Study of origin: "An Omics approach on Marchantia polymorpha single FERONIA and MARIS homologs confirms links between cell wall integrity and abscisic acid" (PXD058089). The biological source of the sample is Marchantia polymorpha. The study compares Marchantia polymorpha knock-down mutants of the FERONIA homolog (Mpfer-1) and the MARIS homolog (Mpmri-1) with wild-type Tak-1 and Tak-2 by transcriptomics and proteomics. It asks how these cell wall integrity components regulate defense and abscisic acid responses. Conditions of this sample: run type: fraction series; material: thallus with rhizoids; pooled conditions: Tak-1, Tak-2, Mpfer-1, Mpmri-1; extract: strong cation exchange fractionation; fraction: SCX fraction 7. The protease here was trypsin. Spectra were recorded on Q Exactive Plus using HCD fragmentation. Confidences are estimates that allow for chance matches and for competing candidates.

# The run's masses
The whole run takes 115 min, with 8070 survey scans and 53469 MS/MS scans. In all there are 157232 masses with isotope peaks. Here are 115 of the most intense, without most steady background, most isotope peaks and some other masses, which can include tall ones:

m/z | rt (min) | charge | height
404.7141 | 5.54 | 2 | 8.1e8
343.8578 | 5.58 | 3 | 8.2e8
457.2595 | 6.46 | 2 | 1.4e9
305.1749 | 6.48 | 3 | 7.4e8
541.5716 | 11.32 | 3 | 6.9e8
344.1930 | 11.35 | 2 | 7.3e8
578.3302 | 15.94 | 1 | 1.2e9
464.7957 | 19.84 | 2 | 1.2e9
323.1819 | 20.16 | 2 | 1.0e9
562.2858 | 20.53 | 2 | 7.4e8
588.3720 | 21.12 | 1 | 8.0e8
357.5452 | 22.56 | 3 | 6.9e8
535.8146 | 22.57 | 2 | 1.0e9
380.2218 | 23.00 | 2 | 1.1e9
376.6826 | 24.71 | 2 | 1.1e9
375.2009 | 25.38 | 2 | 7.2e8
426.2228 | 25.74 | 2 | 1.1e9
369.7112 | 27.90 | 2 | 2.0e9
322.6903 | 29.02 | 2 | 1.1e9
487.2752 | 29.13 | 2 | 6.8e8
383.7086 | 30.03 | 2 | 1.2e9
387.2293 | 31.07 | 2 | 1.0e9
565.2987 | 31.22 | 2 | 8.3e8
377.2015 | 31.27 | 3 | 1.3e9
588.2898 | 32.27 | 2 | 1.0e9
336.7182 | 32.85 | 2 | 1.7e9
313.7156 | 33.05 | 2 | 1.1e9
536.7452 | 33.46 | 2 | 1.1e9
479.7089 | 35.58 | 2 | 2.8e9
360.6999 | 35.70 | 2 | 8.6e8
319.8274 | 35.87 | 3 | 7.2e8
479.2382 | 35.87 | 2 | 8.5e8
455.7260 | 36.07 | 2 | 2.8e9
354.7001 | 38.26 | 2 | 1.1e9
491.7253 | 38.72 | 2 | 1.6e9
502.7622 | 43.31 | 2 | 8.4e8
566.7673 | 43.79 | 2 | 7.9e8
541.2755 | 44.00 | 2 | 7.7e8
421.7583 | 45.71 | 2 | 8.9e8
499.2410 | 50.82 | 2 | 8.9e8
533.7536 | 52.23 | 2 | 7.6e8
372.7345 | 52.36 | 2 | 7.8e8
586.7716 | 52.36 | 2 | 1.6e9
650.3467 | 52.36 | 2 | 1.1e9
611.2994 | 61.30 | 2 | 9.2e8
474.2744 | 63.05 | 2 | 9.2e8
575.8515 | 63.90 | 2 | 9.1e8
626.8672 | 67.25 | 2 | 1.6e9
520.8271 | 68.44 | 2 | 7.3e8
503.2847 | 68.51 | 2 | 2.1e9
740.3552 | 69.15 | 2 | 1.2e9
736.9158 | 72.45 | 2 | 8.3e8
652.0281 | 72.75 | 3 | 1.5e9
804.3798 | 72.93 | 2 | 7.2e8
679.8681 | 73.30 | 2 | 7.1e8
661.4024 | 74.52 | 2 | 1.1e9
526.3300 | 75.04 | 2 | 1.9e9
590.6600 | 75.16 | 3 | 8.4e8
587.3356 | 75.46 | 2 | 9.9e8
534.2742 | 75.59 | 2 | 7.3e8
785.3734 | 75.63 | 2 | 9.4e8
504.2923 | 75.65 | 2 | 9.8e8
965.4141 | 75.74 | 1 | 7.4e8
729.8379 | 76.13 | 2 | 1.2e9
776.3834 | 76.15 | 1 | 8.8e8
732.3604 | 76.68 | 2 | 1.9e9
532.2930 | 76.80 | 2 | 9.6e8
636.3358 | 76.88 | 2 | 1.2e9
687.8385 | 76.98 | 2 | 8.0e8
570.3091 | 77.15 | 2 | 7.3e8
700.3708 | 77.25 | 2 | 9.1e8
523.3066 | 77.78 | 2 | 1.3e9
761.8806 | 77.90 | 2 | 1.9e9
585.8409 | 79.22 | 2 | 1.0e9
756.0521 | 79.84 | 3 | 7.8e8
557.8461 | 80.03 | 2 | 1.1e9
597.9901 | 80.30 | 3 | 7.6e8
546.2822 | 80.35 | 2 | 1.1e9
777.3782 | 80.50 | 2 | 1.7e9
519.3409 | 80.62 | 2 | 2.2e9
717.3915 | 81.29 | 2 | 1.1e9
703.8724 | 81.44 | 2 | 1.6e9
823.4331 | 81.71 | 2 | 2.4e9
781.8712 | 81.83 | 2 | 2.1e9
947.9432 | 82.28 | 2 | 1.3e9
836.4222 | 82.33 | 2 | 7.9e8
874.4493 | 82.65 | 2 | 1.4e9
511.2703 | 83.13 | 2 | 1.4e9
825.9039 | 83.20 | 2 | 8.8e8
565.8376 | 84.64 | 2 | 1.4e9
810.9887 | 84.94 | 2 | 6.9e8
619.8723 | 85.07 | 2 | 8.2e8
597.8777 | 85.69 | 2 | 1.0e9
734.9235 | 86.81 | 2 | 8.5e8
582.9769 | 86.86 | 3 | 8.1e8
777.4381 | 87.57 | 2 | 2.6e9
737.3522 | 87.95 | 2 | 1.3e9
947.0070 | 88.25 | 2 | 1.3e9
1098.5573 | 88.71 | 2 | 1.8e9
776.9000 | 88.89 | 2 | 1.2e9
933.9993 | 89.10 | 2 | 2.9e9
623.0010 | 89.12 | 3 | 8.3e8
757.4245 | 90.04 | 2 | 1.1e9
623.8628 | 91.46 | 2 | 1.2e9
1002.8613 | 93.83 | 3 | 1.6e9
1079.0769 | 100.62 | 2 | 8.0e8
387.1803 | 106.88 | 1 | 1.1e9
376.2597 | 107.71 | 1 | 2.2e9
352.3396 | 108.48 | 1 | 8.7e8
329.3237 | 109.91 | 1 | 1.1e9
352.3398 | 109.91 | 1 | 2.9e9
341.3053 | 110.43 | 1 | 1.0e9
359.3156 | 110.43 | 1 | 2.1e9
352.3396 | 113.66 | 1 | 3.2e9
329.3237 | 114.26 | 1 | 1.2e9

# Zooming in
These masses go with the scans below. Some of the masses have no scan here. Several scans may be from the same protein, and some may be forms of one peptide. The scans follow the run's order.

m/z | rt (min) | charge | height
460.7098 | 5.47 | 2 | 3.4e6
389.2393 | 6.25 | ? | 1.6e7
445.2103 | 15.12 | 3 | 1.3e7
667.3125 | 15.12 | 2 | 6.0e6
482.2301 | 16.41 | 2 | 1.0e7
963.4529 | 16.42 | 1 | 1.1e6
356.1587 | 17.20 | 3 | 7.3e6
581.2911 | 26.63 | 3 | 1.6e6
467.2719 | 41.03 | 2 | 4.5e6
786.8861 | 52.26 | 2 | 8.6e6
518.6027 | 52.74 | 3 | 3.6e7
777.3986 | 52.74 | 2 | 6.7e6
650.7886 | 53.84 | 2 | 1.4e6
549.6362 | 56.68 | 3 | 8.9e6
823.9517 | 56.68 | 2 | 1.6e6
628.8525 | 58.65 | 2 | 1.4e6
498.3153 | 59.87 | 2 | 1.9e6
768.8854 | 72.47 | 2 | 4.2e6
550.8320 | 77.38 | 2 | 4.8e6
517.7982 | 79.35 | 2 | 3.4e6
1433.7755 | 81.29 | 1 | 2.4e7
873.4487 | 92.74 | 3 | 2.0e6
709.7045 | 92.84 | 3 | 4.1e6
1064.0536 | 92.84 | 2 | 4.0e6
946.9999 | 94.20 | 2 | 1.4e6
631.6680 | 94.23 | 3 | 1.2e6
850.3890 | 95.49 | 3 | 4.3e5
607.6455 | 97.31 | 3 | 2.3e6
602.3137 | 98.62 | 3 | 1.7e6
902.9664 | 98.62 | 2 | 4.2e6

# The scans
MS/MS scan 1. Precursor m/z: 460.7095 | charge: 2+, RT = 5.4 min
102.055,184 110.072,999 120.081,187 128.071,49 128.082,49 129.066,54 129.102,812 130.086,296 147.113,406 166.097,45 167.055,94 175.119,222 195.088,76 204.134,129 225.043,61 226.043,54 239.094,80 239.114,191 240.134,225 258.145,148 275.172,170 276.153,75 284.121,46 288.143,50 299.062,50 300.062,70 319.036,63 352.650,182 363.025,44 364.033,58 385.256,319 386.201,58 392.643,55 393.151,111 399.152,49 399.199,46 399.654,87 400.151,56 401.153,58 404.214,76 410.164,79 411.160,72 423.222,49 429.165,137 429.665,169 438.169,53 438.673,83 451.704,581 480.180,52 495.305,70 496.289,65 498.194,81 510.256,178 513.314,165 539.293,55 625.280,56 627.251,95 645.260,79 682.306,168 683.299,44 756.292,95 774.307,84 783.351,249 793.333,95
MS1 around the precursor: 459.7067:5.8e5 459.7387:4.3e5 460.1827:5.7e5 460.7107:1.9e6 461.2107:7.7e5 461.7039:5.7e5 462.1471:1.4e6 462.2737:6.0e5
Marked peaks: Imm-E at 102.055, Imm-H at 110.072, Imm-F at 120.081, y1-H2O at 129.102, y1-NH3 at 130.086, y1 at 147.113, b2 at 239.114, y2-H2O at 258.145, y2 at 276.153, b4-H2O at 393.151, b4 at 411.160, y3 at 423.222, parent-H2O²⁺ at 451.704, b5-H2O at 480.180, b5 at 498.194, y4 at 510.256, y5 at 625.280, b6-H2O at 627.251, b6 at 645.260, y6 at 682.306, b7-H2O at 756.292, b7 at 774.307, y7 at 783.351
Potential peptides:
1) HTGN(deam)SFEK, probability 0.99

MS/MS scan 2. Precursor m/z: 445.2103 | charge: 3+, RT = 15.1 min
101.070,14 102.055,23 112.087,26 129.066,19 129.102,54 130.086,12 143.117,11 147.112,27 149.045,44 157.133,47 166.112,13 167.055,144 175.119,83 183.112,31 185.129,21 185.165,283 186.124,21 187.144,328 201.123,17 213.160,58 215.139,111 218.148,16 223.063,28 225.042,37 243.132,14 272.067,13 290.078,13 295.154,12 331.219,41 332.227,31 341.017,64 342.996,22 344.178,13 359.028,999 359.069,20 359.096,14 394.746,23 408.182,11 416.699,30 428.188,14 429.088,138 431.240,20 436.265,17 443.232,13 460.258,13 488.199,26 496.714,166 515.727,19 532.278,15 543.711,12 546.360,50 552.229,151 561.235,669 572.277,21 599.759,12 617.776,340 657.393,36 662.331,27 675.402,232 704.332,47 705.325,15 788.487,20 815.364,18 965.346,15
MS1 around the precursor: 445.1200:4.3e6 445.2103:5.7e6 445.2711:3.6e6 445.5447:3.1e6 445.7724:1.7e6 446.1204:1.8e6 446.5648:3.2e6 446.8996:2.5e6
Marked peaks: Imm-E at 102.055, Imm-R-NH3 at 112.087, y2²⁺ at 166.112, y1 at 175.119, a2 at 185.165, b2 at 213.160, y4²⁺ at 295.154, y2 at 331.219, y6-NH3²⁺ at 408.182, y6²⁺ at 416.699, y3-NH3 at 443.232, y3 at 460.258, y7-NH3²⁺ at 488.199, y7²⁺ at 496.714, y8-H2O²⁺ at 552.229, y8²⁺ at 561.235, y4-NH3 at 572.277, y9²⁺ at 617.776, y6-NH3 at 815.364
Potential peptides:
1) VIEC(cam)NEEERR, probability 0.99

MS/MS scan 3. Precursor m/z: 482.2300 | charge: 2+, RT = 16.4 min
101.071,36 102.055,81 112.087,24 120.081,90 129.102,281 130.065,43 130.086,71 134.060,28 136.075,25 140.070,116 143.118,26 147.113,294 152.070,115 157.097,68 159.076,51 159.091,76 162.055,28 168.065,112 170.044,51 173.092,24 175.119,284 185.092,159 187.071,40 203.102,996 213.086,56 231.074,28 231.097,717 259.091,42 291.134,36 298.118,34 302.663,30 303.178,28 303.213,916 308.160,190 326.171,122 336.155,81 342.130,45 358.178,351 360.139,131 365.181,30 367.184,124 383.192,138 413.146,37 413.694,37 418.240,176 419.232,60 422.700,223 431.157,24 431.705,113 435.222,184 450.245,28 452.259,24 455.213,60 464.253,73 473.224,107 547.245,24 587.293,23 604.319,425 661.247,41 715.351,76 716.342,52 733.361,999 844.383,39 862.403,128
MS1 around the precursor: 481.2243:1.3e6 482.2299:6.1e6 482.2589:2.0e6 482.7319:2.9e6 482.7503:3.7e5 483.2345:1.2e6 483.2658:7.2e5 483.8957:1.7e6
Marked peaks: Imm-E at 102.055, Imm-R-NH3 at 112.087, Imm-W at 159.091, y1 at 175.119, a2 at 203.102, b2-H2O at 213.086, b2 at 231.097, EE internal at 259.091, y4²⁺ at 302.663, y2 at 303.213, b3-H2O at 342.130, y5-H2O²⁺ at 358.178, b3 at 360.139, y5²⁺ at 367.184, EWD-H2O internal at 413.146, y3 at 418.240, y6-H2O²⁺ at 422.700, EWD internal at 431.157, y6²⁺ at 431.705, parent-H2O²⁺ at 473.224, y4-NH3 at 587.293, y4 at 604.319, b5 at 661.247, y5-H2O at 715.351, y5-NH3 at 716.342, y5 at 733.361, y6 at 862.403
Potential peptides:
1) TEEWDKR, probability 0.99

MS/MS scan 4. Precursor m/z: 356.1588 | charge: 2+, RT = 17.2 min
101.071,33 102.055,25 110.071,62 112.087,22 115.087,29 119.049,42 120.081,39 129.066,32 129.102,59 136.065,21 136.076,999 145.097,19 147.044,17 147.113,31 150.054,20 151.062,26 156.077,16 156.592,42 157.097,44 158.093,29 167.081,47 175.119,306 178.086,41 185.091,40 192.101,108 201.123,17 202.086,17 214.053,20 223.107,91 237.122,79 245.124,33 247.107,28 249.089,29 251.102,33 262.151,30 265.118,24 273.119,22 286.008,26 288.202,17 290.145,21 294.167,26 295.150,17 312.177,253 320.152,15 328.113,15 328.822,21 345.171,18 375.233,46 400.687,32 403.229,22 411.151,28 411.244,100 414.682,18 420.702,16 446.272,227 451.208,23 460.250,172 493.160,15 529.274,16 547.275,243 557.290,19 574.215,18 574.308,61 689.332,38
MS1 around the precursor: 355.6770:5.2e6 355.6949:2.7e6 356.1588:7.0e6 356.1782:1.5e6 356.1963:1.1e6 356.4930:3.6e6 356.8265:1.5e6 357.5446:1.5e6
Marked peaks: none made
Potential peptides: unidentified

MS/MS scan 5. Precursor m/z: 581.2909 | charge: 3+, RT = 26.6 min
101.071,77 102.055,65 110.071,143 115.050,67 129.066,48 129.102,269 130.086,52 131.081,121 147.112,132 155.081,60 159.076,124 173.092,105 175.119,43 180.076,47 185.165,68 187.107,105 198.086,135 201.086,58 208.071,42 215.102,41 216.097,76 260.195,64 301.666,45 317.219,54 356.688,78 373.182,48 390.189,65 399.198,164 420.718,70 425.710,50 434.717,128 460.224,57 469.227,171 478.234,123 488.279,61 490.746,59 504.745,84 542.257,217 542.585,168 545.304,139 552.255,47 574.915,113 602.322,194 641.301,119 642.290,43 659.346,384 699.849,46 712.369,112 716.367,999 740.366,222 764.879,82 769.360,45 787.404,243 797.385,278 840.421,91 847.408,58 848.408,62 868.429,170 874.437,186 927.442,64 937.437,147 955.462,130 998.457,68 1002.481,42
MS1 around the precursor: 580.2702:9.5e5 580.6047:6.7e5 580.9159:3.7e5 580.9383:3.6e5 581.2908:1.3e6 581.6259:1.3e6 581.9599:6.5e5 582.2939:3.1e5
Marked peaks: GA-CO internal at 101.071, GG internal at 115.050, GA internal at 129.066, y1-H2O at 129.102, y1-NH3 at 130.086, AS-CO internal at 131.081, y1 at 147.112, PG internal at 155.081, AS internal at 159.076, GAS-H2O internal at 198.086, GAS internal at 216.097, y2 at 260.195, y8²⁺ at 301.666, y3 at 317.219, b3 at 373.182, b9-H2O²⁺ at 390.189, b9²⁺ at 399.198, b10-H2O²⁺ at 425.710, b10²⁺ at 434.717, b11-H2O²⁺ at 469.227, b11²⁺ at 478.234, y6 at 488.279, b12-H2O²⁺ at 504.745, b13²⁺ at 542.257, y7 at 545.304, y8 at 602.322, b7 at 641.301, y9 at 659.346, a8 at 712.369, y10 at 716.367, b8 at 740.366, y11 at 787.404, b9 at 797.385, b10 at 868.429, y12 at 874.437, b11-H2O at 937.437, b11 at 955.462, y14 at 1002.481
Potential peptides:
1) TDRPGGGVGASAGGGGGGGGLK, probability 0.99

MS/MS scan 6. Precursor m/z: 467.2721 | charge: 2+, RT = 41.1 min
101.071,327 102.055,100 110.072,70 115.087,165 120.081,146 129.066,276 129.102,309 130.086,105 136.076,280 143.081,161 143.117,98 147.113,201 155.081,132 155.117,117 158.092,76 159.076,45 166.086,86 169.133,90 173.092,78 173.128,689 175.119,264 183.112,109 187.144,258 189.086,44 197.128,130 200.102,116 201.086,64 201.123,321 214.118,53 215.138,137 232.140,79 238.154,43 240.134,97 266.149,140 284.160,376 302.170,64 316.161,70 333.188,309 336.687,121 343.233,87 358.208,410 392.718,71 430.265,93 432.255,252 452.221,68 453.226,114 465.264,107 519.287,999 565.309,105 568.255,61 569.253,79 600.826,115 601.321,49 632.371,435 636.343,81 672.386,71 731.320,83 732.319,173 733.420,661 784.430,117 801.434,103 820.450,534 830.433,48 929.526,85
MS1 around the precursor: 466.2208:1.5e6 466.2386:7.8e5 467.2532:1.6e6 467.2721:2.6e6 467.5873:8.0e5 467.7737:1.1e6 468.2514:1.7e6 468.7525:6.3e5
Marked peaks: y1-NH3 at 158.092, GT internal at 159.076, a2 at 173.128, y1 at 175.119, b2-H2O at 183.112, TL-CO internal at 187.144, ST internal at 189.086, TL-H2O internal at 197.128, b2 at 201.123, TL internal at 215.138, b3-H2O at 284.160, b3 at 302.170, y3-NH3 at 316.161, y3 at 333.188, y7-H2O²⁺ at 358.208, y4 at 432.255, y5 at 519.287, y6 at 632.371, y7 at 733.420, y8 at 820.450
Potential peptides:
1) LSTLSVGTR, probability 0.99

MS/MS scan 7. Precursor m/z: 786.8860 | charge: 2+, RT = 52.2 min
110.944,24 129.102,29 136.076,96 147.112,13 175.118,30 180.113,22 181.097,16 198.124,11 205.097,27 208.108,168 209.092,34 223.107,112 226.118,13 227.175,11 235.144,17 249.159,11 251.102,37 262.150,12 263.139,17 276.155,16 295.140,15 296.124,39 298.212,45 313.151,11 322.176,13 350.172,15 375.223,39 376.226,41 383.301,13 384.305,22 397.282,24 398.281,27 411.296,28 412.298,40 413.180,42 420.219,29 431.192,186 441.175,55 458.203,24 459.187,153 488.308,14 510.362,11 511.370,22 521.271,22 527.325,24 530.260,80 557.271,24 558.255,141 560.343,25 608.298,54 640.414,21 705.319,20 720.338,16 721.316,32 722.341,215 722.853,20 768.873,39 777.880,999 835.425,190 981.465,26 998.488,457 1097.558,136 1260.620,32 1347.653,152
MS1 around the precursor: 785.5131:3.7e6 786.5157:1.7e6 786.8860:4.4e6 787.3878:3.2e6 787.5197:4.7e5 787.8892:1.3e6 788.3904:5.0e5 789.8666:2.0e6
Marked peaks: Imm-Y at 136.076, y1 at 175.118, a2 at 198.124, b2-H2O at 208.108, b2-NH3 at 209.092, SY-CO internal at 223.107, b2 at 226.118, YV-CO internal at 235.144, SY internal at 251.102, y2 at 262.150, YV internal at 263.139, b3-H2O at 295.140, b3-NH3 at 296.124, b3 at 313.151, SYV internal at 350.172, y4 at 420.219, b4-H2O at 458.203, b4-NH3 at 459.187, y5 at 521.271, b5-H2O at 557.271, b5-NH3 at 558.255, y6 at 608.298, y7-NH3 at 705.319, b6-H2O at 720.338, b6-NH3 at 721.316, y7 at 722.341, y13²⁺ at 722.853, parent-H2O²⁺ at 777.880, y8 at 835.425, y9-NH3 at 981.465, y9 at 998.488, y10 at 1097.558, y11 at 1260.620, y12 at 1347.653
Potential peptides:
1) QPSYVYINSTGTSR, probability 0.99

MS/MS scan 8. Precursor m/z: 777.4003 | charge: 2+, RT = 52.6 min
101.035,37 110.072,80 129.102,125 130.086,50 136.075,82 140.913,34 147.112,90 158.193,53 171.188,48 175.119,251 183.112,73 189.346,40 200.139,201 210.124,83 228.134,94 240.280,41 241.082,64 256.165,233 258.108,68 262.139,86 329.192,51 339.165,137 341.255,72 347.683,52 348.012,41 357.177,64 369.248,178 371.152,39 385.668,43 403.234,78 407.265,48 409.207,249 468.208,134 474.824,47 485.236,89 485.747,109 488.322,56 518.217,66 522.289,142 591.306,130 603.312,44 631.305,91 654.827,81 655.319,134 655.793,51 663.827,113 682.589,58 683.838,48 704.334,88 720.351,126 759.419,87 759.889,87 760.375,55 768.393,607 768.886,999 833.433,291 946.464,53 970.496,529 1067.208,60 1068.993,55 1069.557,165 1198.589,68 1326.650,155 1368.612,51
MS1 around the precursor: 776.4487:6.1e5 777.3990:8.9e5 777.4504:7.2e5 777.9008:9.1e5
Marked peaks: Imm-H at 110.072, y1 at 175.119, a2 at 200.139, b2-H2O at 210.124, b2 at 228.134, QE internal at 258.108, b3-NH3 at 339.165, VQE internal at 357.177, y3 at 403.234, b7-NH3²⁺ at 409.207, b4-NH3 at 468.208, b4 at 485.236, y8²⁺ at 485.747, y5 at 591.306, y11-H2O²⁺ at 654.827, y11-NH3²⁺ at 655.319, y11²⁺ at 663.827, b6-NH3 at 704.334, y6 at 720.351, parent-H2O²⁺ at 768.393, parent-NH3²⁺ at 768.886, y7 at 833.433, b8-NH3 at 946.464, y8 at 970.496, y9 at 1069.557, y10 at 1198.589, y11 at 1326.650
Potential peptides:
1) QVQEVHLETSLDR, probability 0.99

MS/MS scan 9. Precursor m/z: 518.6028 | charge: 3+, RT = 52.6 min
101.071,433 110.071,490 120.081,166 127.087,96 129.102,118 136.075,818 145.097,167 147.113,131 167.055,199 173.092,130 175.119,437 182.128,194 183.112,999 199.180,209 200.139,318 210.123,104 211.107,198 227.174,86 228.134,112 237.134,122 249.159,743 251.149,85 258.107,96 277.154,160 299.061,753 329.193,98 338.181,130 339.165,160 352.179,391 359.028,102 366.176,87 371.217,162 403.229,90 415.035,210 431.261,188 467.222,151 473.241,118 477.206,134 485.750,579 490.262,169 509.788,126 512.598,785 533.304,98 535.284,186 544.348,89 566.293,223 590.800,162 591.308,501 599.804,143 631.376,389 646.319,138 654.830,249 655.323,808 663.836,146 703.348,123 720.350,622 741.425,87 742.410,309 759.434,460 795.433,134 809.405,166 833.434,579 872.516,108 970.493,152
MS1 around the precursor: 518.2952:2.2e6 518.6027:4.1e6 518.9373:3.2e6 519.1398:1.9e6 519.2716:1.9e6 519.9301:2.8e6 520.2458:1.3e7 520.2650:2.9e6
Same neutral mass as scan 8, in a different charge state and at about the same time. Shared peaks include that scan's y1, y3, y5, y6, y7, y8, y8²⁺ and y11²⁺.
Marked peaks: a1 at 101.071, Imm-H at 110.071, y1 at 175.119, a2 at 200.139, b2-H2O at 210.123, b2-NH3 at 211.107, b2 at 228.134, VH internal at 237.134, HL internal at 251.149, QE internal at 258.107, b3-H2O at 338.181, b3-NH3 at 339.165, b6-H2O²⁺ at 352.179, EVH internal at 366.176, y3 at 403.229, b4-H2O at 467.222, y8²⁺ at 485.750, y4 at 490.262, parent-H2O³⁺ at 512.598, y9²⁺ at 535.284, b5-H2O at 566.293, y10-H2O²⁺ at 590.800, y5 at 591.308, y10²⁺ at 599.804, y11-H2O²⁺ at 654.830, y11-NH3²⁺ at 655.323, y11²⁺ at 663.836, b6-H2O at 703.348, y6 at 720.350, y7 at 833.434, y8 at 970.493
Potential peptides:
1) QVQEVHLETSLDR, probability 0.99

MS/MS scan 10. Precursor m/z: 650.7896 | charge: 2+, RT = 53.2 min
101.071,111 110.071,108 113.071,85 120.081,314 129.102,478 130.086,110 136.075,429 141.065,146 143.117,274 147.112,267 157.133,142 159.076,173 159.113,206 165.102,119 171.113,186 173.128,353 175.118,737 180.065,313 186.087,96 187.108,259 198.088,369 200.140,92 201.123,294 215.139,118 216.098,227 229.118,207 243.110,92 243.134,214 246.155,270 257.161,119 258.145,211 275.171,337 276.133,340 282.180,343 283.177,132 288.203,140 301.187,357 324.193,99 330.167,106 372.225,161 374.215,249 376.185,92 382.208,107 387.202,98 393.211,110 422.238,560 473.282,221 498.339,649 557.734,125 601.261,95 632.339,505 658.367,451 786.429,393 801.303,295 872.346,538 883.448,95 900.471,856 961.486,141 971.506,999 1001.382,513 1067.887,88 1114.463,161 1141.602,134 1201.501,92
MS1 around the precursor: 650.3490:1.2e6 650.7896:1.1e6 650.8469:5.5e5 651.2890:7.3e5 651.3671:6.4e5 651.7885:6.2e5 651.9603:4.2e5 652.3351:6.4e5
Marked peaks: none made
Potential peptides: unknown
Seems to contain ions of: GTGLANQC(cam)PIIR, 2+, precursor 650.35. Ions: b2 at 159.076, y1 at 175.118, b3 at 216.098, y2 at 288.203, y4 at 498.339, y5 at 658.367, y6 at 786.429, y7 at 900.471, y8 at 971.506

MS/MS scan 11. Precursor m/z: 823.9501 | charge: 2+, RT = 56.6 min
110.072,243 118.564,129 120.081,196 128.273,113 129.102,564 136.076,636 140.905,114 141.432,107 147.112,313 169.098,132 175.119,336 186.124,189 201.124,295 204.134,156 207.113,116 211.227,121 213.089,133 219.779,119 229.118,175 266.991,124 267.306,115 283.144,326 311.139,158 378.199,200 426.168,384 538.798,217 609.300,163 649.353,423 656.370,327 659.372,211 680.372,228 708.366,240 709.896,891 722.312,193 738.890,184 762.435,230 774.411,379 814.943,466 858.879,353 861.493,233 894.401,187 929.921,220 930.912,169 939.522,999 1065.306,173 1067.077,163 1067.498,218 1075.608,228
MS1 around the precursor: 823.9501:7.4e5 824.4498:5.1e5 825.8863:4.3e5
Marked peaks: y1-H2O at 129.102, y1 at 147.112, y2-H2O at 186.124, a2 at 201.124, y2 at 204.134, b2 at 229.118, y4 at 378.199, y7 at 649.353, y14²⁺ at 659.372, y15²⁺ at 709.896, y8 at 762.435, y16²⁺ at 774.411, parent-H2O²⁺ at 814.943, y9 at 861.493, y11 at 1075.608
Potential peptides:
1) VETGGKDVVLGTLSSGK, probability 0.98

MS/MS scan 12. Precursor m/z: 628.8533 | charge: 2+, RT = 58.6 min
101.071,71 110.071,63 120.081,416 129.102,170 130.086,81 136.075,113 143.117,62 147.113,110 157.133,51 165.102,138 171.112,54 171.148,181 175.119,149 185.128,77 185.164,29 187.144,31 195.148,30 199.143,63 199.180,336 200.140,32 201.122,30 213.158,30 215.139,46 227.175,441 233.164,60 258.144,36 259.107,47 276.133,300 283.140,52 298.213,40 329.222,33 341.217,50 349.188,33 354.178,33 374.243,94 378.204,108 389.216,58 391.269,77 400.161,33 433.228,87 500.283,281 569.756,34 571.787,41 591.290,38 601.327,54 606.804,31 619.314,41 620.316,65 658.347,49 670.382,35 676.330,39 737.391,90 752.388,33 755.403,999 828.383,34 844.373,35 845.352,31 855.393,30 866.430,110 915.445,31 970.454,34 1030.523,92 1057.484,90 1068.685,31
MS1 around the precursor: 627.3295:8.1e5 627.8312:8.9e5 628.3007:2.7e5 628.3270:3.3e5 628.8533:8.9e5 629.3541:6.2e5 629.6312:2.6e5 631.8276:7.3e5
Marked peaks: Imm-Q at 101.071, Imm-F at 120.081, y1-H2O at 129.102, y1-NH3 at 130.086, y1 at 147.113, a2 at 199.180, y2-H2O at 200.140, y2-NH3 at 201.122, b2 at 227.175, FQ internal at 276.133, QPG internal at 283.140, PGQA internal at 354.178, b3 at 374.243, y8²⁺ at 378.204, LFQ internal at 389.216, y9-H2O²⁺ at 433.228, y5 at 500.283, y6 at 601.327, y7 at 658.347, y8-H2O at 737.391, y8 at 755.403, y9-NH3 at 866.430, y10 at 1030.523
Potential peptides:
1) ILFQPGTPGQAK, probability 0.99

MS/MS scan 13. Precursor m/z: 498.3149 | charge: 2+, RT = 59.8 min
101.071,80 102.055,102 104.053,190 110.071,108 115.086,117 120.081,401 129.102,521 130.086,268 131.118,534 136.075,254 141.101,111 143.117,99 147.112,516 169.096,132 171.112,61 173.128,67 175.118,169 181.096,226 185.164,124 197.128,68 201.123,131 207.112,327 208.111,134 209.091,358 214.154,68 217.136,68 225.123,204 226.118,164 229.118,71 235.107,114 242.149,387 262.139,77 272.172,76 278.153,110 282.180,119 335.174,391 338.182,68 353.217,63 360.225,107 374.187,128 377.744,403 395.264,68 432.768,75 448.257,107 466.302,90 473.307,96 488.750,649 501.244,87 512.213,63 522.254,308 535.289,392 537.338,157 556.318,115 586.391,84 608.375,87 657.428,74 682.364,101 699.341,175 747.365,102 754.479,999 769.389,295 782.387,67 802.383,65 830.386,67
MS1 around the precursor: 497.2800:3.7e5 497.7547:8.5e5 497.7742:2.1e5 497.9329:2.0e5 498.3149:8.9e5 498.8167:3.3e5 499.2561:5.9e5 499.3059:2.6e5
Marked peaks: Imm-Q at 101.071, y1-H2O at 129.102, y1-NH3 at 130.086, y1 at 147.112, y2-NH3 at 201.123, a2 at 214.154, b2-NH3 at 225.123, b2 at 242.149, PAL internal at 282.180, y4 at 360.225, y8²⁺ at 377.744, PALL internal at 395.264, PALLA internal at 466.302, y5 at 473.307, PALLAA internal at 537.338, y6 at 586.391, y7 at 657.428, y8 at 754.479
Potential peptides:
1) LQPALLAAAK, probability 0.99
Probably mixed in: QPSFSIGMK, 2+, precursor 497.75. Ions: b2 at 226.118, y2 at 278.153, y3 at 335.174, y4 at 448.257, y5 at 535.289, y7 at 769.389

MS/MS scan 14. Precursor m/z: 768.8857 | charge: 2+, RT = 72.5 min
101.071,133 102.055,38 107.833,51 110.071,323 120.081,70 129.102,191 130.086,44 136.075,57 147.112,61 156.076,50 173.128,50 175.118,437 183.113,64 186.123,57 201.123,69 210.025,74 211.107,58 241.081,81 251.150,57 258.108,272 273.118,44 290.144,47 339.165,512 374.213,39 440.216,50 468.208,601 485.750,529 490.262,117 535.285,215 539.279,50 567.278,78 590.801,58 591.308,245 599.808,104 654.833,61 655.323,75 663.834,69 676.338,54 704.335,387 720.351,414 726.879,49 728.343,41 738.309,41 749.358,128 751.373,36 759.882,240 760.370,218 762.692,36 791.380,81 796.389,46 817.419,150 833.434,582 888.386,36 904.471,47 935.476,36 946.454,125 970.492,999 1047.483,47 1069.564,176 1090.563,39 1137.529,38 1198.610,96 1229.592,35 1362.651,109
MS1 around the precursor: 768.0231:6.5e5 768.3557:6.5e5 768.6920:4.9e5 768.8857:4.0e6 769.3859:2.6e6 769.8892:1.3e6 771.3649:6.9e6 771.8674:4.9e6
Against scan 8, the neutral mass is about 17.03 Da lighter. Recurring here: scan 8's y5, y6, y7, y8, y8²⁺, y9, y10 and y11²⁺. Moved by the same mass: scan 8's b2 to 211.107, b4 to 468.208.
Marked peaks: Imm-Q at 101.071, Imm-E at 102.055, Imm-H at 110.071, SL-CO internal at 173.128, y1 at 175.118, a2 at 183.113, SL internal at 201.123, b2 at 211.107, HL internal at 251.150, QE internal at 258.108, y2-NH3 at 273.118, y2 at 290.144, b3 at 339.165, a4 at 440.216, b4 at 468.208, y8²⁺ at 485.750, y4 at 490.262, y9²⁺ at 535.285, a5 at 539.279, b5 at 567.278, y10-H2O²⁺ at 590.801, y5 at 591.308, y10²⁺ at 599.808, y11-H2O²⁺ at 654.833, y11-NH3²⁺ at 655.323, y11²⁺ at 663.834, a6 at 676.338, b6 at 704.335, y6 at 720.351, parent-H2O²⁺ at 759.882, parent-NH3²⁺ at 760.370, b7 at 817.419, y7 at 833.434, b8 at 946.454, y8 at 970.492, y9 at 1069.564, y10 at 1198.610, b12 at 1362.651
Potential peptides:
1) (pyro)-QVQEVHLETSLDR, probability 0.99

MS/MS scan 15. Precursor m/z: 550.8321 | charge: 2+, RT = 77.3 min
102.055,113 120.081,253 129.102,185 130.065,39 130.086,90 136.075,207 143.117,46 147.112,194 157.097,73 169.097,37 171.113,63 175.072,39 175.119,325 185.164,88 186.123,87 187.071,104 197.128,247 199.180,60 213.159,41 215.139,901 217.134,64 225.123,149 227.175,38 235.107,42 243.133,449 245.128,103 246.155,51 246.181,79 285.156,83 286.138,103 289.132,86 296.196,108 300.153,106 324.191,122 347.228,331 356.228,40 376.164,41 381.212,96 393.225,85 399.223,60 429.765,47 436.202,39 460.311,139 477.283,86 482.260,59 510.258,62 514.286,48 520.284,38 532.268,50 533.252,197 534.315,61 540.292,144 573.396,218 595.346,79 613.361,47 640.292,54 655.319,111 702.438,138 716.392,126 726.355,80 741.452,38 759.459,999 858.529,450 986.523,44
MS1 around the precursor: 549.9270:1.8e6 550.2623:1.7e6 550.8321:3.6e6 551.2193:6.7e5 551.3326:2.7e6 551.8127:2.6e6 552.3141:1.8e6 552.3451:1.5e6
Marked peaks: a1 at 102.055, y1-H2O at 129.102, y1-NH3 at 130.086, y1 at 147.112, VG internal at 157.097, LV-CO internal at 185.164, GE internal at 187.071, LI-CO internal at 199.180, LV internal at 213.159, a2 at 215.139, b2-H2O at 225.123, LI internal at 227.175, b2 at 243.133, y2 at 246.181, VGE internal at 286.138, GEL internal at 300.153, b3-H2O at 324.191, y3 at 347.228, b4-H2O at 381.212, b4 at 399.223, y8²⁺ at 429.765, y4 at 460.311, b5-H2O at 510.258, y5 at 573.396, y6 at 702.438, y7-H2O at 741.452, y7 at 759.459, y8 at 858.529
Potential peptides:
1) ELVGELITVK, probability 0.99
Probably mixed in: EDGKIDYTADFFAR, 3+, precursor 549.93. Ions: y1 at 175.119, y2 at 246.155, y3 at 393.225, y4 at 540.292, y5 at 655.319, y6 at 726.355

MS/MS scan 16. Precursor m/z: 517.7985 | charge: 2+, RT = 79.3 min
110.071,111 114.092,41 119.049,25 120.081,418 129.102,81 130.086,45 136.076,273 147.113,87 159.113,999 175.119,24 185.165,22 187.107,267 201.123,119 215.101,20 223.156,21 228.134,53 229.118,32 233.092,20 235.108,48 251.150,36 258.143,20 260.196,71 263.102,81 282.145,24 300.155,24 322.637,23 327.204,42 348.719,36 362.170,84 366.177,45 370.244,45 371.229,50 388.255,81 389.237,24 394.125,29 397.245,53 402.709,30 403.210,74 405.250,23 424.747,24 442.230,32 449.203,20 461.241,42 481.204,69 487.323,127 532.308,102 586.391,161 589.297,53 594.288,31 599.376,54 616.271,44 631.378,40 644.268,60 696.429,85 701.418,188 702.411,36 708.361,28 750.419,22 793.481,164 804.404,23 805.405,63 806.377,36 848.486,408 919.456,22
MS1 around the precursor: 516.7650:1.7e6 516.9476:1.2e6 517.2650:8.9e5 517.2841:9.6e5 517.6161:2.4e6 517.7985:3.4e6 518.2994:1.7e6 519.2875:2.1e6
Marked peaks: Imm-F at 120.081, y1-H2O at 129.102, y1-NH3 at 130.086, y1 at 147.113, a2 at 159.113, b2 at 187.107, DV internal at 215.101, VQ internal at 228.134, FD-CO internal at 235.108, y2 at 260.196, FD internal at 263.102, VVQ internal at 327.204, VFD internal at 362.170, y3-H2O at 370.244, y3-NH3 at 371.229, y3 at 388.255, y7²⁺ at 424.747, DVVQ internal at 442.230, b4 at 449.203, VFDV internal at 461.241, y4 at 487.323, y5 at 586.391, y6 at 701.418, y7 at 848.486
Potential peptides:
1) SVFDVVQIK, probability 0.99

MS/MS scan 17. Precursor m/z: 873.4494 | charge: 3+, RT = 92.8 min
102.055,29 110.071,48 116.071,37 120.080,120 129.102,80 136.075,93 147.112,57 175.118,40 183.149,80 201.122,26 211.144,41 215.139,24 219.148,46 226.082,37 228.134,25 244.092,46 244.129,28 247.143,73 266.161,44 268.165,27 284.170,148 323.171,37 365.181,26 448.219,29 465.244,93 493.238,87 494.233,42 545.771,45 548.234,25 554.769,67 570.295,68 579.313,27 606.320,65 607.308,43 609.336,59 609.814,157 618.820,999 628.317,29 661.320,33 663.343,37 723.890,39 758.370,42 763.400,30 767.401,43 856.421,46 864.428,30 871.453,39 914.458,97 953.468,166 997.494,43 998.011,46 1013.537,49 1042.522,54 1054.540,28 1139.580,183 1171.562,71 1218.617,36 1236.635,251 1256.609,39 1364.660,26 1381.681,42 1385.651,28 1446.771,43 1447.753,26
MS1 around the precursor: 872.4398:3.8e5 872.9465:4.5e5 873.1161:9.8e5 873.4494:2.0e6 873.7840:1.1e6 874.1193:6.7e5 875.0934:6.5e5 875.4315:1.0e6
Marked peaks: a1 at 102.055, Imm-H at 110.071, Imm-F at 120.080, y1-H2O at 129.102, y1 at 147.112, PI-CO internal at 183.149, PI internal at 211.144, b2-H2O at 226.082, b2 at 244.092, y2-H2O at 266.161, GPI internal at 268.165, y2 at 284.170, PPGA internal at 323.171, b5-H2O at 493.238, y11²⁺ at 570.295, b6-H2O at 606.320, b6-NH3 at 607.308, y5 at 609.336, y12-H2O²⁺ at 609.814, y12²⁺ at 618.820, b7-H2O at 663.343, y14²⁺ at 723.890, b8-NH3 at 763.400, y7 at 767.401, y8 at 914.458, y19²⁺ at 997.494, y10 at 1042.522, y11 at 1139.580, b11 at 1171.562, y12-H2O at 1218.617, y12 at 1236.635, b13-NH3 at 1364.660, b13 at 1381.681, y14 at 1446.771
Potential peptides:
1) ENGPILGVEFDPLPPGAFGTPIDHK picked at isotope +1, probability 0.90

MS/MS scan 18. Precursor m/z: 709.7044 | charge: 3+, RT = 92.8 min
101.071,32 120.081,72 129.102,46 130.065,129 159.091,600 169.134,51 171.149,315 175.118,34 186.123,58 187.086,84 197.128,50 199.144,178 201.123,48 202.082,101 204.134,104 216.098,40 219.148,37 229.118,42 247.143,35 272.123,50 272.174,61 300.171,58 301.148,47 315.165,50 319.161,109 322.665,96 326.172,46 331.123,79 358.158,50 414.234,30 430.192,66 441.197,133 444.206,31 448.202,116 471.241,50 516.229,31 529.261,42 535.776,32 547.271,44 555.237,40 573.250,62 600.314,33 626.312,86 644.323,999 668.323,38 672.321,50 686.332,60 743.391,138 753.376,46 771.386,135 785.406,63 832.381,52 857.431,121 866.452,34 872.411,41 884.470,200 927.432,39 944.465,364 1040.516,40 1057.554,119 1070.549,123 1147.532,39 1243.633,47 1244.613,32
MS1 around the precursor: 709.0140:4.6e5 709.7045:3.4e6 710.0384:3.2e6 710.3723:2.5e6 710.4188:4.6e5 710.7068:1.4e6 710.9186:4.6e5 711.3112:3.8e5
Marked peaks: Imm-Q at 101.071, y1-H2O at 129.102, Imm-W at 159.091, VP-CO internal at 169.134, a2 at 171.149, y2-H2O at 186.123, VP internal at 197.128, b2 at 199.144, LS internal at 201.123, SN internal at 202.082, y2 at 204.134, SQ internal at 216.098, DL internal at 229.118, IW-CO internal at 272.174, IW internal at 300.171, y3-H2O at 301.148, VSQ internal at 315.165, y3 at 319.161, y6²⁺ at 322.665, PVE internal at 326.172, SQD internal at 331.123, DLE internal at 358.158, b4 at 414.234, y4-H2O at 430.192, PVED internal at 441.197, SQDL internal at 444.206, y4 at 448.202, DLEI internal at 471.241, b5 at 529.261, y5 at 547.271, y6-H2O at 626.312, y6 at 644.323, y7 at 743.391, b7-H2O at 753.376, b7 at 771.386, y8 at 857.431, b8-H2O at 866.452, b8 at 884.470, y9-NH3 at 927.432, y9 at 944.465, y10-NH3 at 1040.516, y10 at 1057.554, b9 at 1070.549, y11 at 1243.633
Potential peptides:
1) VVSQDLEIWLSNVPVEDGK, probability 0.99

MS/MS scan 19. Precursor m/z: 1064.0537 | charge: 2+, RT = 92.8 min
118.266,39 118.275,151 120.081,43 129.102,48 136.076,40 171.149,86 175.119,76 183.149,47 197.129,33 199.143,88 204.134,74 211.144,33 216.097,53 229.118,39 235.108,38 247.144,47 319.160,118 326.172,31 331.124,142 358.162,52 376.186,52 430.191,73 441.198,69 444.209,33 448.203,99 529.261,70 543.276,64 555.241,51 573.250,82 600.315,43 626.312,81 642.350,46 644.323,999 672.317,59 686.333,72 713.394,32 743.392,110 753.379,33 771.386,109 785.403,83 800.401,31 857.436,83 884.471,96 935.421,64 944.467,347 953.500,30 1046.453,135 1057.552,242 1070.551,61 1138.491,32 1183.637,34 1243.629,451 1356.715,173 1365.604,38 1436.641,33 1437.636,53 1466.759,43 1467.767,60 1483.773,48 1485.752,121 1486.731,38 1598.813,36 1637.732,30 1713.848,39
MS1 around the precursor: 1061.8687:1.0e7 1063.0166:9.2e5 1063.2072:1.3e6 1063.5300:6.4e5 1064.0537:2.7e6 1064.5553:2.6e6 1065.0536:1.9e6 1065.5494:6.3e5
Same neutral mass as scan 18, at another charge and at about the same time. The peaks in common include that scan's y3, y4, y6, y7, y8, y9, y10 and y11.
Marked peaks: y1-H2O at 129.102, a2 at 171.149, VP internal at 197.129, b2 at 199.143, y2 at 204.134, SQ internal at 216.097, DL internal at 229.118, y3 at 319.160, PVE internal at 326.172, SQD internal at 331.124, DLE internal at 358.162, y4-H2O at 430.191, PVED internal at 441.198, SQDL internal at 444.209, y4 at 448.203, b5 at 529.261, y6-H2O at 626.312, b6 at 642.350, y6 at 644.323, y7 at 743.392, b7-H2O at 753.379, b7 at 771.386, y8 at 857.436, b8 at 884.471, y9 at 944.467, y10 at 1057.552, b9 at 1070.551, b10 at 1183.637, y11 at 1243.629, y12 at 1356.715, b13-NH3 at 1466.759, b13-NH3 M+1 at 1467.767, b13 at 1483.773, y13 at 1485.752
Potential peptides:
1) VVSQDLEIWLSNVPVEDGK, probability 0.99

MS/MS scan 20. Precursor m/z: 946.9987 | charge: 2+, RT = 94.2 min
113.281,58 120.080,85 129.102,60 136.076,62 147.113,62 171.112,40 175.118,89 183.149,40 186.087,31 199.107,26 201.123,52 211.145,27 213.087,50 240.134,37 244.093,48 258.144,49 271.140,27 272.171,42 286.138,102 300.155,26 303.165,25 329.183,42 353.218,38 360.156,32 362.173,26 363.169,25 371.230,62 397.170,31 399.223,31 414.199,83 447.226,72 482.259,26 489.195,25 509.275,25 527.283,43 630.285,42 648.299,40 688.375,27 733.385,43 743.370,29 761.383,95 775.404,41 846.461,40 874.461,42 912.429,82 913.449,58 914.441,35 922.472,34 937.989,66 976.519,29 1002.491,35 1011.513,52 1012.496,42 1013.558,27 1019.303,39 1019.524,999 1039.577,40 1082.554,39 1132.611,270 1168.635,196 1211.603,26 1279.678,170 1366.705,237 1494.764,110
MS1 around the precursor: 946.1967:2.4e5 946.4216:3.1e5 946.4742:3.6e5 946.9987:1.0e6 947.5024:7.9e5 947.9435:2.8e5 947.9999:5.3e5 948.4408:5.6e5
Marked peaks: Imm-F at 120.080, GL internal at 171.112, y1 at 175.118, LP-CO internal at 183.149, a2 at 201.123, LP internal at 211.145, a3 at 258.144, b3 at 286.138, LQS internal at 329.183, a4 at 371.230, b4 at 399.223, N(deam)GLQ internal at 414.199, y4 at 447.226, b5-H2O at 509.275, b5 at 527.283, y6 at 688.375, a7 at 733.385, b7-H2O at 743.370, b7 at 761.383, y7 at 775.404, b8 at 874.461, y8 at 922.472, parent-H2O²⁺ at 937.989, y9-NH3 at 1002.491, y9 at 1019.524, y10 at 1132.611, y11 at 1279.678, y12 at 1366.705, y13 at 1494.764
Potential peptides:
1) IN(deam)GLQSFLPFSQLNSAR, probability 0.95

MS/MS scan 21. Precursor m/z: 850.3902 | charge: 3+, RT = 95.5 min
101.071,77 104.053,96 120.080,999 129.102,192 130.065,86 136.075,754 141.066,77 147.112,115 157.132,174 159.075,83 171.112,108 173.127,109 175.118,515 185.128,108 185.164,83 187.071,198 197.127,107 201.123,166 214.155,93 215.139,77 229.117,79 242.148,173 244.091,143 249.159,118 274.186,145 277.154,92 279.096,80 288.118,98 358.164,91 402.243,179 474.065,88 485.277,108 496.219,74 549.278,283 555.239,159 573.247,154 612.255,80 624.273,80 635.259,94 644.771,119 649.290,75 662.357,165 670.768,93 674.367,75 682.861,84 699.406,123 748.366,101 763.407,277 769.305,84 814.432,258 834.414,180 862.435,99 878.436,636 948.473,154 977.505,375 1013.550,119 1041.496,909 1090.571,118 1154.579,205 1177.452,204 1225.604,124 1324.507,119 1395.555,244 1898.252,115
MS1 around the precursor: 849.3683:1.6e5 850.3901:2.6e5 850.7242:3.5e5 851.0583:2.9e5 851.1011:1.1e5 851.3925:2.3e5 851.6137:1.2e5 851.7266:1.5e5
Marked peaks: Imm-Q at 101.071, Imm-M at 104.053, Imm-F at 120.080, Imm-Y at 136.075, AI-CO internal at 157.132, a2 at 159.075, TV-CO internal at 173.127, y1 at 175.118, AI internal at 185.128, b2 at 187.071, TL-H2O internal at 197.127, TV internal at 201.123, TL internal at 215.139, b3 at 244.091, IY-CO internal at 249.159, y2 at 274.186, IY internal at 277.154, YD internal at 279.096, GET internal at 288.118, y3 at 402.243, y4-CH4SO at 485.277, y4 at 549.278, b6-H2O at 555.239, b6 at 573.247, b7-H2O at 612.255, y5 at 662.357, y6-CH4SO at 699.406, y6 at 763.407, y7-CH4SO at 814.432, y7 at 878.436, y8 at 1041.496, y9 at 1154.579, b12 at 1177.452, y10 at 1225.604, b14 at 1395.555
Potential peptides:
1) ADGETVGMETEGFAIYDTLM(ox)QVR, probability 0.99

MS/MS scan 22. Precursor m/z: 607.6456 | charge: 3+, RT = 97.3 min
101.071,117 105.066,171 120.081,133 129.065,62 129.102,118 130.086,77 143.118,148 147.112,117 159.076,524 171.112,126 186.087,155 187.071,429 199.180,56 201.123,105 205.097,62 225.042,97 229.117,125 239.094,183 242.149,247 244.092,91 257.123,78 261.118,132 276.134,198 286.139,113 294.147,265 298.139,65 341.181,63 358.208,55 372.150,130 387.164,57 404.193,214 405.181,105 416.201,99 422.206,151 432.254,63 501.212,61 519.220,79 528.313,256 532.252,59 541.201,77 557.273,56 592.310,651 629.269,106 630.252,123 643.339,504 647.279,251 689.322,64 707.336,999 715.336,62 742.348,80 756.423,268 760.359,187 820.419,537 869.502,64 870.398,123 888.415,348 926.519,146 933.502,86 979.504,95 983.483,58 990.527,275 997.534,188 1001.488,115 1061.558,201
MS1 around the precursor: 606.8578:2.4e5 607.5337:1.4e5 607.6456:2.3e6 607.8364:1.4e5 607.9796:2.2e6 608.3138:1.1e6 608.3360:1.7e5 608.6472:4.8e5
Marked peaks: Imm-Q at 101.071, Imm-F at 120.081, AG internal at 129.065, y1-H2O at 129.102, y1-NH3 at 130.086, GL-CO internal at 143.118, y1 at 147.112, a2 at 159.076, GL internal at 171.112, GQ internal at 186.087, b2 at 187.071, LD-CO internal at 201.123, FG internal at 205.097, LD internal at 229.117, LQ internal at 242.149, b3 at 244.092, AGQ internal at 257.123, y2-H2O at 276.134, LDG internal at 286.139, y2 at 294.147, y3-CH4SO at 358.208, b4 at 372.150, y3-H2O at 404.193, y3-NH3 at 405.181, y3 at 422.206, b5-H2O at 501.212, b5 at 519.220, y5-CH4SO at 528.313, y5 at 592.310, b7-H2O at 629.269, b7-NH3 at 630.252, y13-NH3²⁺ at 643.339, b7 at 647.279, y6-H2O at 689.322, y6 at 707.336, b8-H2O at 742.348, y7-CH4SO at 756.423, b8 at 760.359, y7 at 820.419, y8-CH4SO at 869.502, b10 at 888.415, y8 at 933.502, b11-H2O at 983.483, y9 at 990.527, y10 at 1061.558
Potential peptides:
1) DAGQFGAIAGLLDGLQM(ox)K, probability 0.99

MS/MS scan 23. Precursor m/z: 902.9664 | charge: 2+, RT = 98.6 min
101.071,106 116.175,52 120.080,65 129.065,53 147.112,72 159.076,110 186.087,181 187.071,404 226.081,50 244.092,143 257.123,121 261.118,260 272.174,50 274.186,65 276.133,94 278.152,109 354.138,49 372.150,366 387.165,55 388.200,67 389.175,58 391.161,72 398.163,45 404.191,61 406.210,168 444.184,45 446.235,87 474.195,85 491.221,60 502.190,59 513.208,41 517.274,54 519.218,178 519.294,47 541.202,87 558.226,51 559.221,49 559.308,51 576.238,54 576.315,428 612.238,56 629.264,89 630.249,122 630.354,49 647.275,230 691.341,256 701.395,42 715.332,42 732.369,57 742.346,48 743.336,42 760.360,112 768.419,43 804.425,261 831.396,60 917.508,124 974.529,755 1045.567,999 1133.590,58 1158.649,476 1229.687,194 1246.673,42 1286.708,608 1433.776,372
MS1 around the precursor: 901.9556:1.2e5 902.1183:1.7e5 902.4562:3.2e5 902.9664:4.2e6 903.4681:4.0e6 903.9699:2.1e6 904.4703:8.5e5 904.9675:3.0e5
Relative to scan 22, the neutral mass is about 16.00 Da lighter. Recurring here: scan 22's b2, b3, b4, b5, b7, b8 and y1. Moved by the same mass: that scan's y2 to 278.152, y3 to 406.210, y5 to 576.315, y6 to 691.341, y7 to 804.425.
Marked peaks: Imm-Q at 101.071, Imm-F at 120.080, AG internal at 129.065, y1 at 147.112, a2 at 159.076, GQ internal at 186.087, b2 at 187.071, b3-H2O at 226.081, b3 at 244.092, AGQ internal at 257.123, QF internal at 276.133, y2 at 278.152, b4-H2O at 354.138, b4 at 372.150, y3-H2O at 388.200, AGQF internal at 404.191, y3 at 406.210, a5 at 491.221, b5-NH3 at 502.190, b5 at 519.218, y4 at 519.294, b6-H2O at 558.226, b6 at 576.238, y5 at 576.315, b7-H2O at 629.264, b7-NH3 at 630.249, b7 at 647.275, y6 at 691.341, a8 at 732.369, b8-H2O at 742.346, b8-NH3 at 743.336, b8 at 760.360, y7 at 804.425, b9 at 831.396, y8 at 917.508, y9 at 974.529, y10 at 1045.567, y11 at 1158.649, y12 at 1229.687, y13 at 1286.708, y14 at 1433.776
Potential peptides:
1) DAGQFGAIAGLLDGLQMK, probability 0.99
Probably mixed in: TTLTAALTM(ox)ALAAIGGGAGK, 2+, precursor 903.00. Ions: y6 at 446.235, b6 at 559.308, y8 at 630.354, y9 at 701.395, y13 at 1133.590, b13 at 1246.673

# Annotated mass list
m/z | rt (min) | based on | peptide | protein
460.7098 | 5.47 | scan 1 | HTGN(deam)SFEK | ATP-dependent Clp protease proteolytic subunit (A0A176WA01)
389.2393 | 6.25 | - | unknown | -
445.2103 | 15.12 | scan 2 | VIEC(cam)NEEERR | S1 motif domain-containing protein (A0AAF6BTY2)
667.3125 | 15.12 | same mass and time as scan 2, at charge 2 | VIEC(cam)NEEERR | S1 motif domain-containing protein (A0AAF6BTY2)
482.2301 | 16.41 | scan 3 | TEEWDKR | ATP-dependent Clp protease proteolytic subunit (A0A176WA01)
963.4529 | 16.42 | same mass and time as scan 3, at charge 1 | TEEWDKR | ATP-dependent Clp protease proteolytic subunit (A0A176WA01)
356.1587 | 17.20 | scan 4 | unknown | -
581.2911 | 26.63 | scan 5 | TDRPGGGVGASAGGGGGGGGLK | Homeobox domain-containing protein (A0A176VF77)
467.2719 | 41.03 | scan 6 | LSTLSVGTR | FAS1 domain-containing protein (A0AAF6AQS1)
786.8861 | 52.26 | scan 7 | QPSYVYINSTGTSR | ATP-dependent Clp protease proteolytic subunit (A0A176WA01)
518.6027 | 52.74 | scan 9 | QVQEVHLETSLDR | S1 motif domain-containing protein (A0AAF6BTY2)
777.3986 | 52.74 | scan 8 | QVQEVHLETSLDR | S1 motif domain-containing protein (A0AAF6BTY2)
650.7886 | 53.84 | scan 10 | unknown | -
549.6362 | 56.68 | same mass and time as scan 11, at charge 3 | VETGGKDVVLGTLSSGK | C2H2-type domain-containing protein (A0AAF6BGV3)
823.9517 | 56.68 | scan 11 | VETGGKDVVLGTLSSGK | C2H2-type domain-containing protein (A0AAF6BGV3)
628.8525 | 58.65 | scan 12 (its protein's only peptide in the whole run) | ILFQPGTPGQAK | RING-type E3 ubiquitin transferase (A0AAF6ATH7) (rests on one peptide)
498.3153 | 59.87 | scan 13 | LQPALLAAAK | Homeobox domain-containing protein (A0A176VF77)
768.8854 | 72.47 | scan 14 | (pyro)-QVQEVHLETSLDR | S1 motif domain-containing protein (A0AAF6BTY2)
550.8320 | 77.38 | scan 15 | ELVGELITVK | S1 motif domain-containing protein (A0AAF6BTY2)
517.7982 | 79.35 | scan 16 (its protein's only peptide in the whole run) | SVFDVVQIK | Uncharacterized protein (A0A176VPN2) (rests on one peptide)
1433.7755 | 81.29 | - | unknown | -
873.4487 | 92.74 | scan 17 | ENGPILGVEFDPLPPGAFGTPIDHK picked at isotope +1 | Homeobox domain-containing protein (A0A176VF77)
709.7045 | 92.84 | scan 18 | VVSQDLEIWLSNVPVEDGK | S1 motif domain-containing protein (A0AAF6BTY2)
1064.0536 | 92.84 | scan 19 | VVSQDLEIWLSNVPVEDGK | S1 motif domain-containing protein (A0AAF6BTY2)
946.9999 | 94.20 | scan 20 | IN(deam)GLQSFLPFSQLNSAR | S1 motif domain-containing protein (A0AAF6BTY2)
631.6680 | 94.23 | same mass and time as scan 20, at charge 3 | IN(deam)GLQSFLPFSQLNSAR | S1 motif domain-containing protein (A0AAF6BTY2)
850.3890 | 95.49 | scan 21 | ADGETVGMETEGFAIYDTLM(ox)QVR | ATP-dependent Clp protease proteolytic subunit (A0A176WA01)
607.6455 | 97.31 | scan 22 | DAGQFGAIAGLLDGLQM(ox)K | FAS1 domain-containing protein (A0AAF6AQS1)
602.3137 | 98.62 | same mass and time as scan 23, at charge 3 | DAGQFGAIAGLLDGLQMK | FAS1 domain-containing protein (A0AAF6AQS1)
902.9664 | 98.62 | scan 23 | DAGQFGAIAGLLDGLQMK | FAS1 domain-containing protein (A0AAF6AQS1)

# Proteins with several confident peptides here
- Scans 1, 3, 7 and 21: 4 peptides of ATP-dependent Clp protease proteolytic subunit (AXG93_1433s1320, A0A176WA01). These scans cover residues 156-192, 266-273 and 312-318 of its 335 residues.
- Scans 2, 8, 9, 14, 15, 18, 19 and 20: 5 peptides of S1 motif domain-containing protein (Mp_6g19820, A0AAF6BTY2). These scans cover residues 165-181, 197-216, 375-393 and 403-415 of its 430 residues.
- Scans 5, 13 and 17: 3 peptides of Homeobox domain-containing protein (AXG93_1923s1410, A0A176VF77). These scans cover residues 276-297, 394-418 and 1253-1262 of its 2073 residues.
- Scans 6, 22 and 23: 2 peptides of FAS1 domain-containing protein (Mp_1g16270, A0AAF6AQS1). These scans cover residues 82-99 and 142-150 of its 272 residues.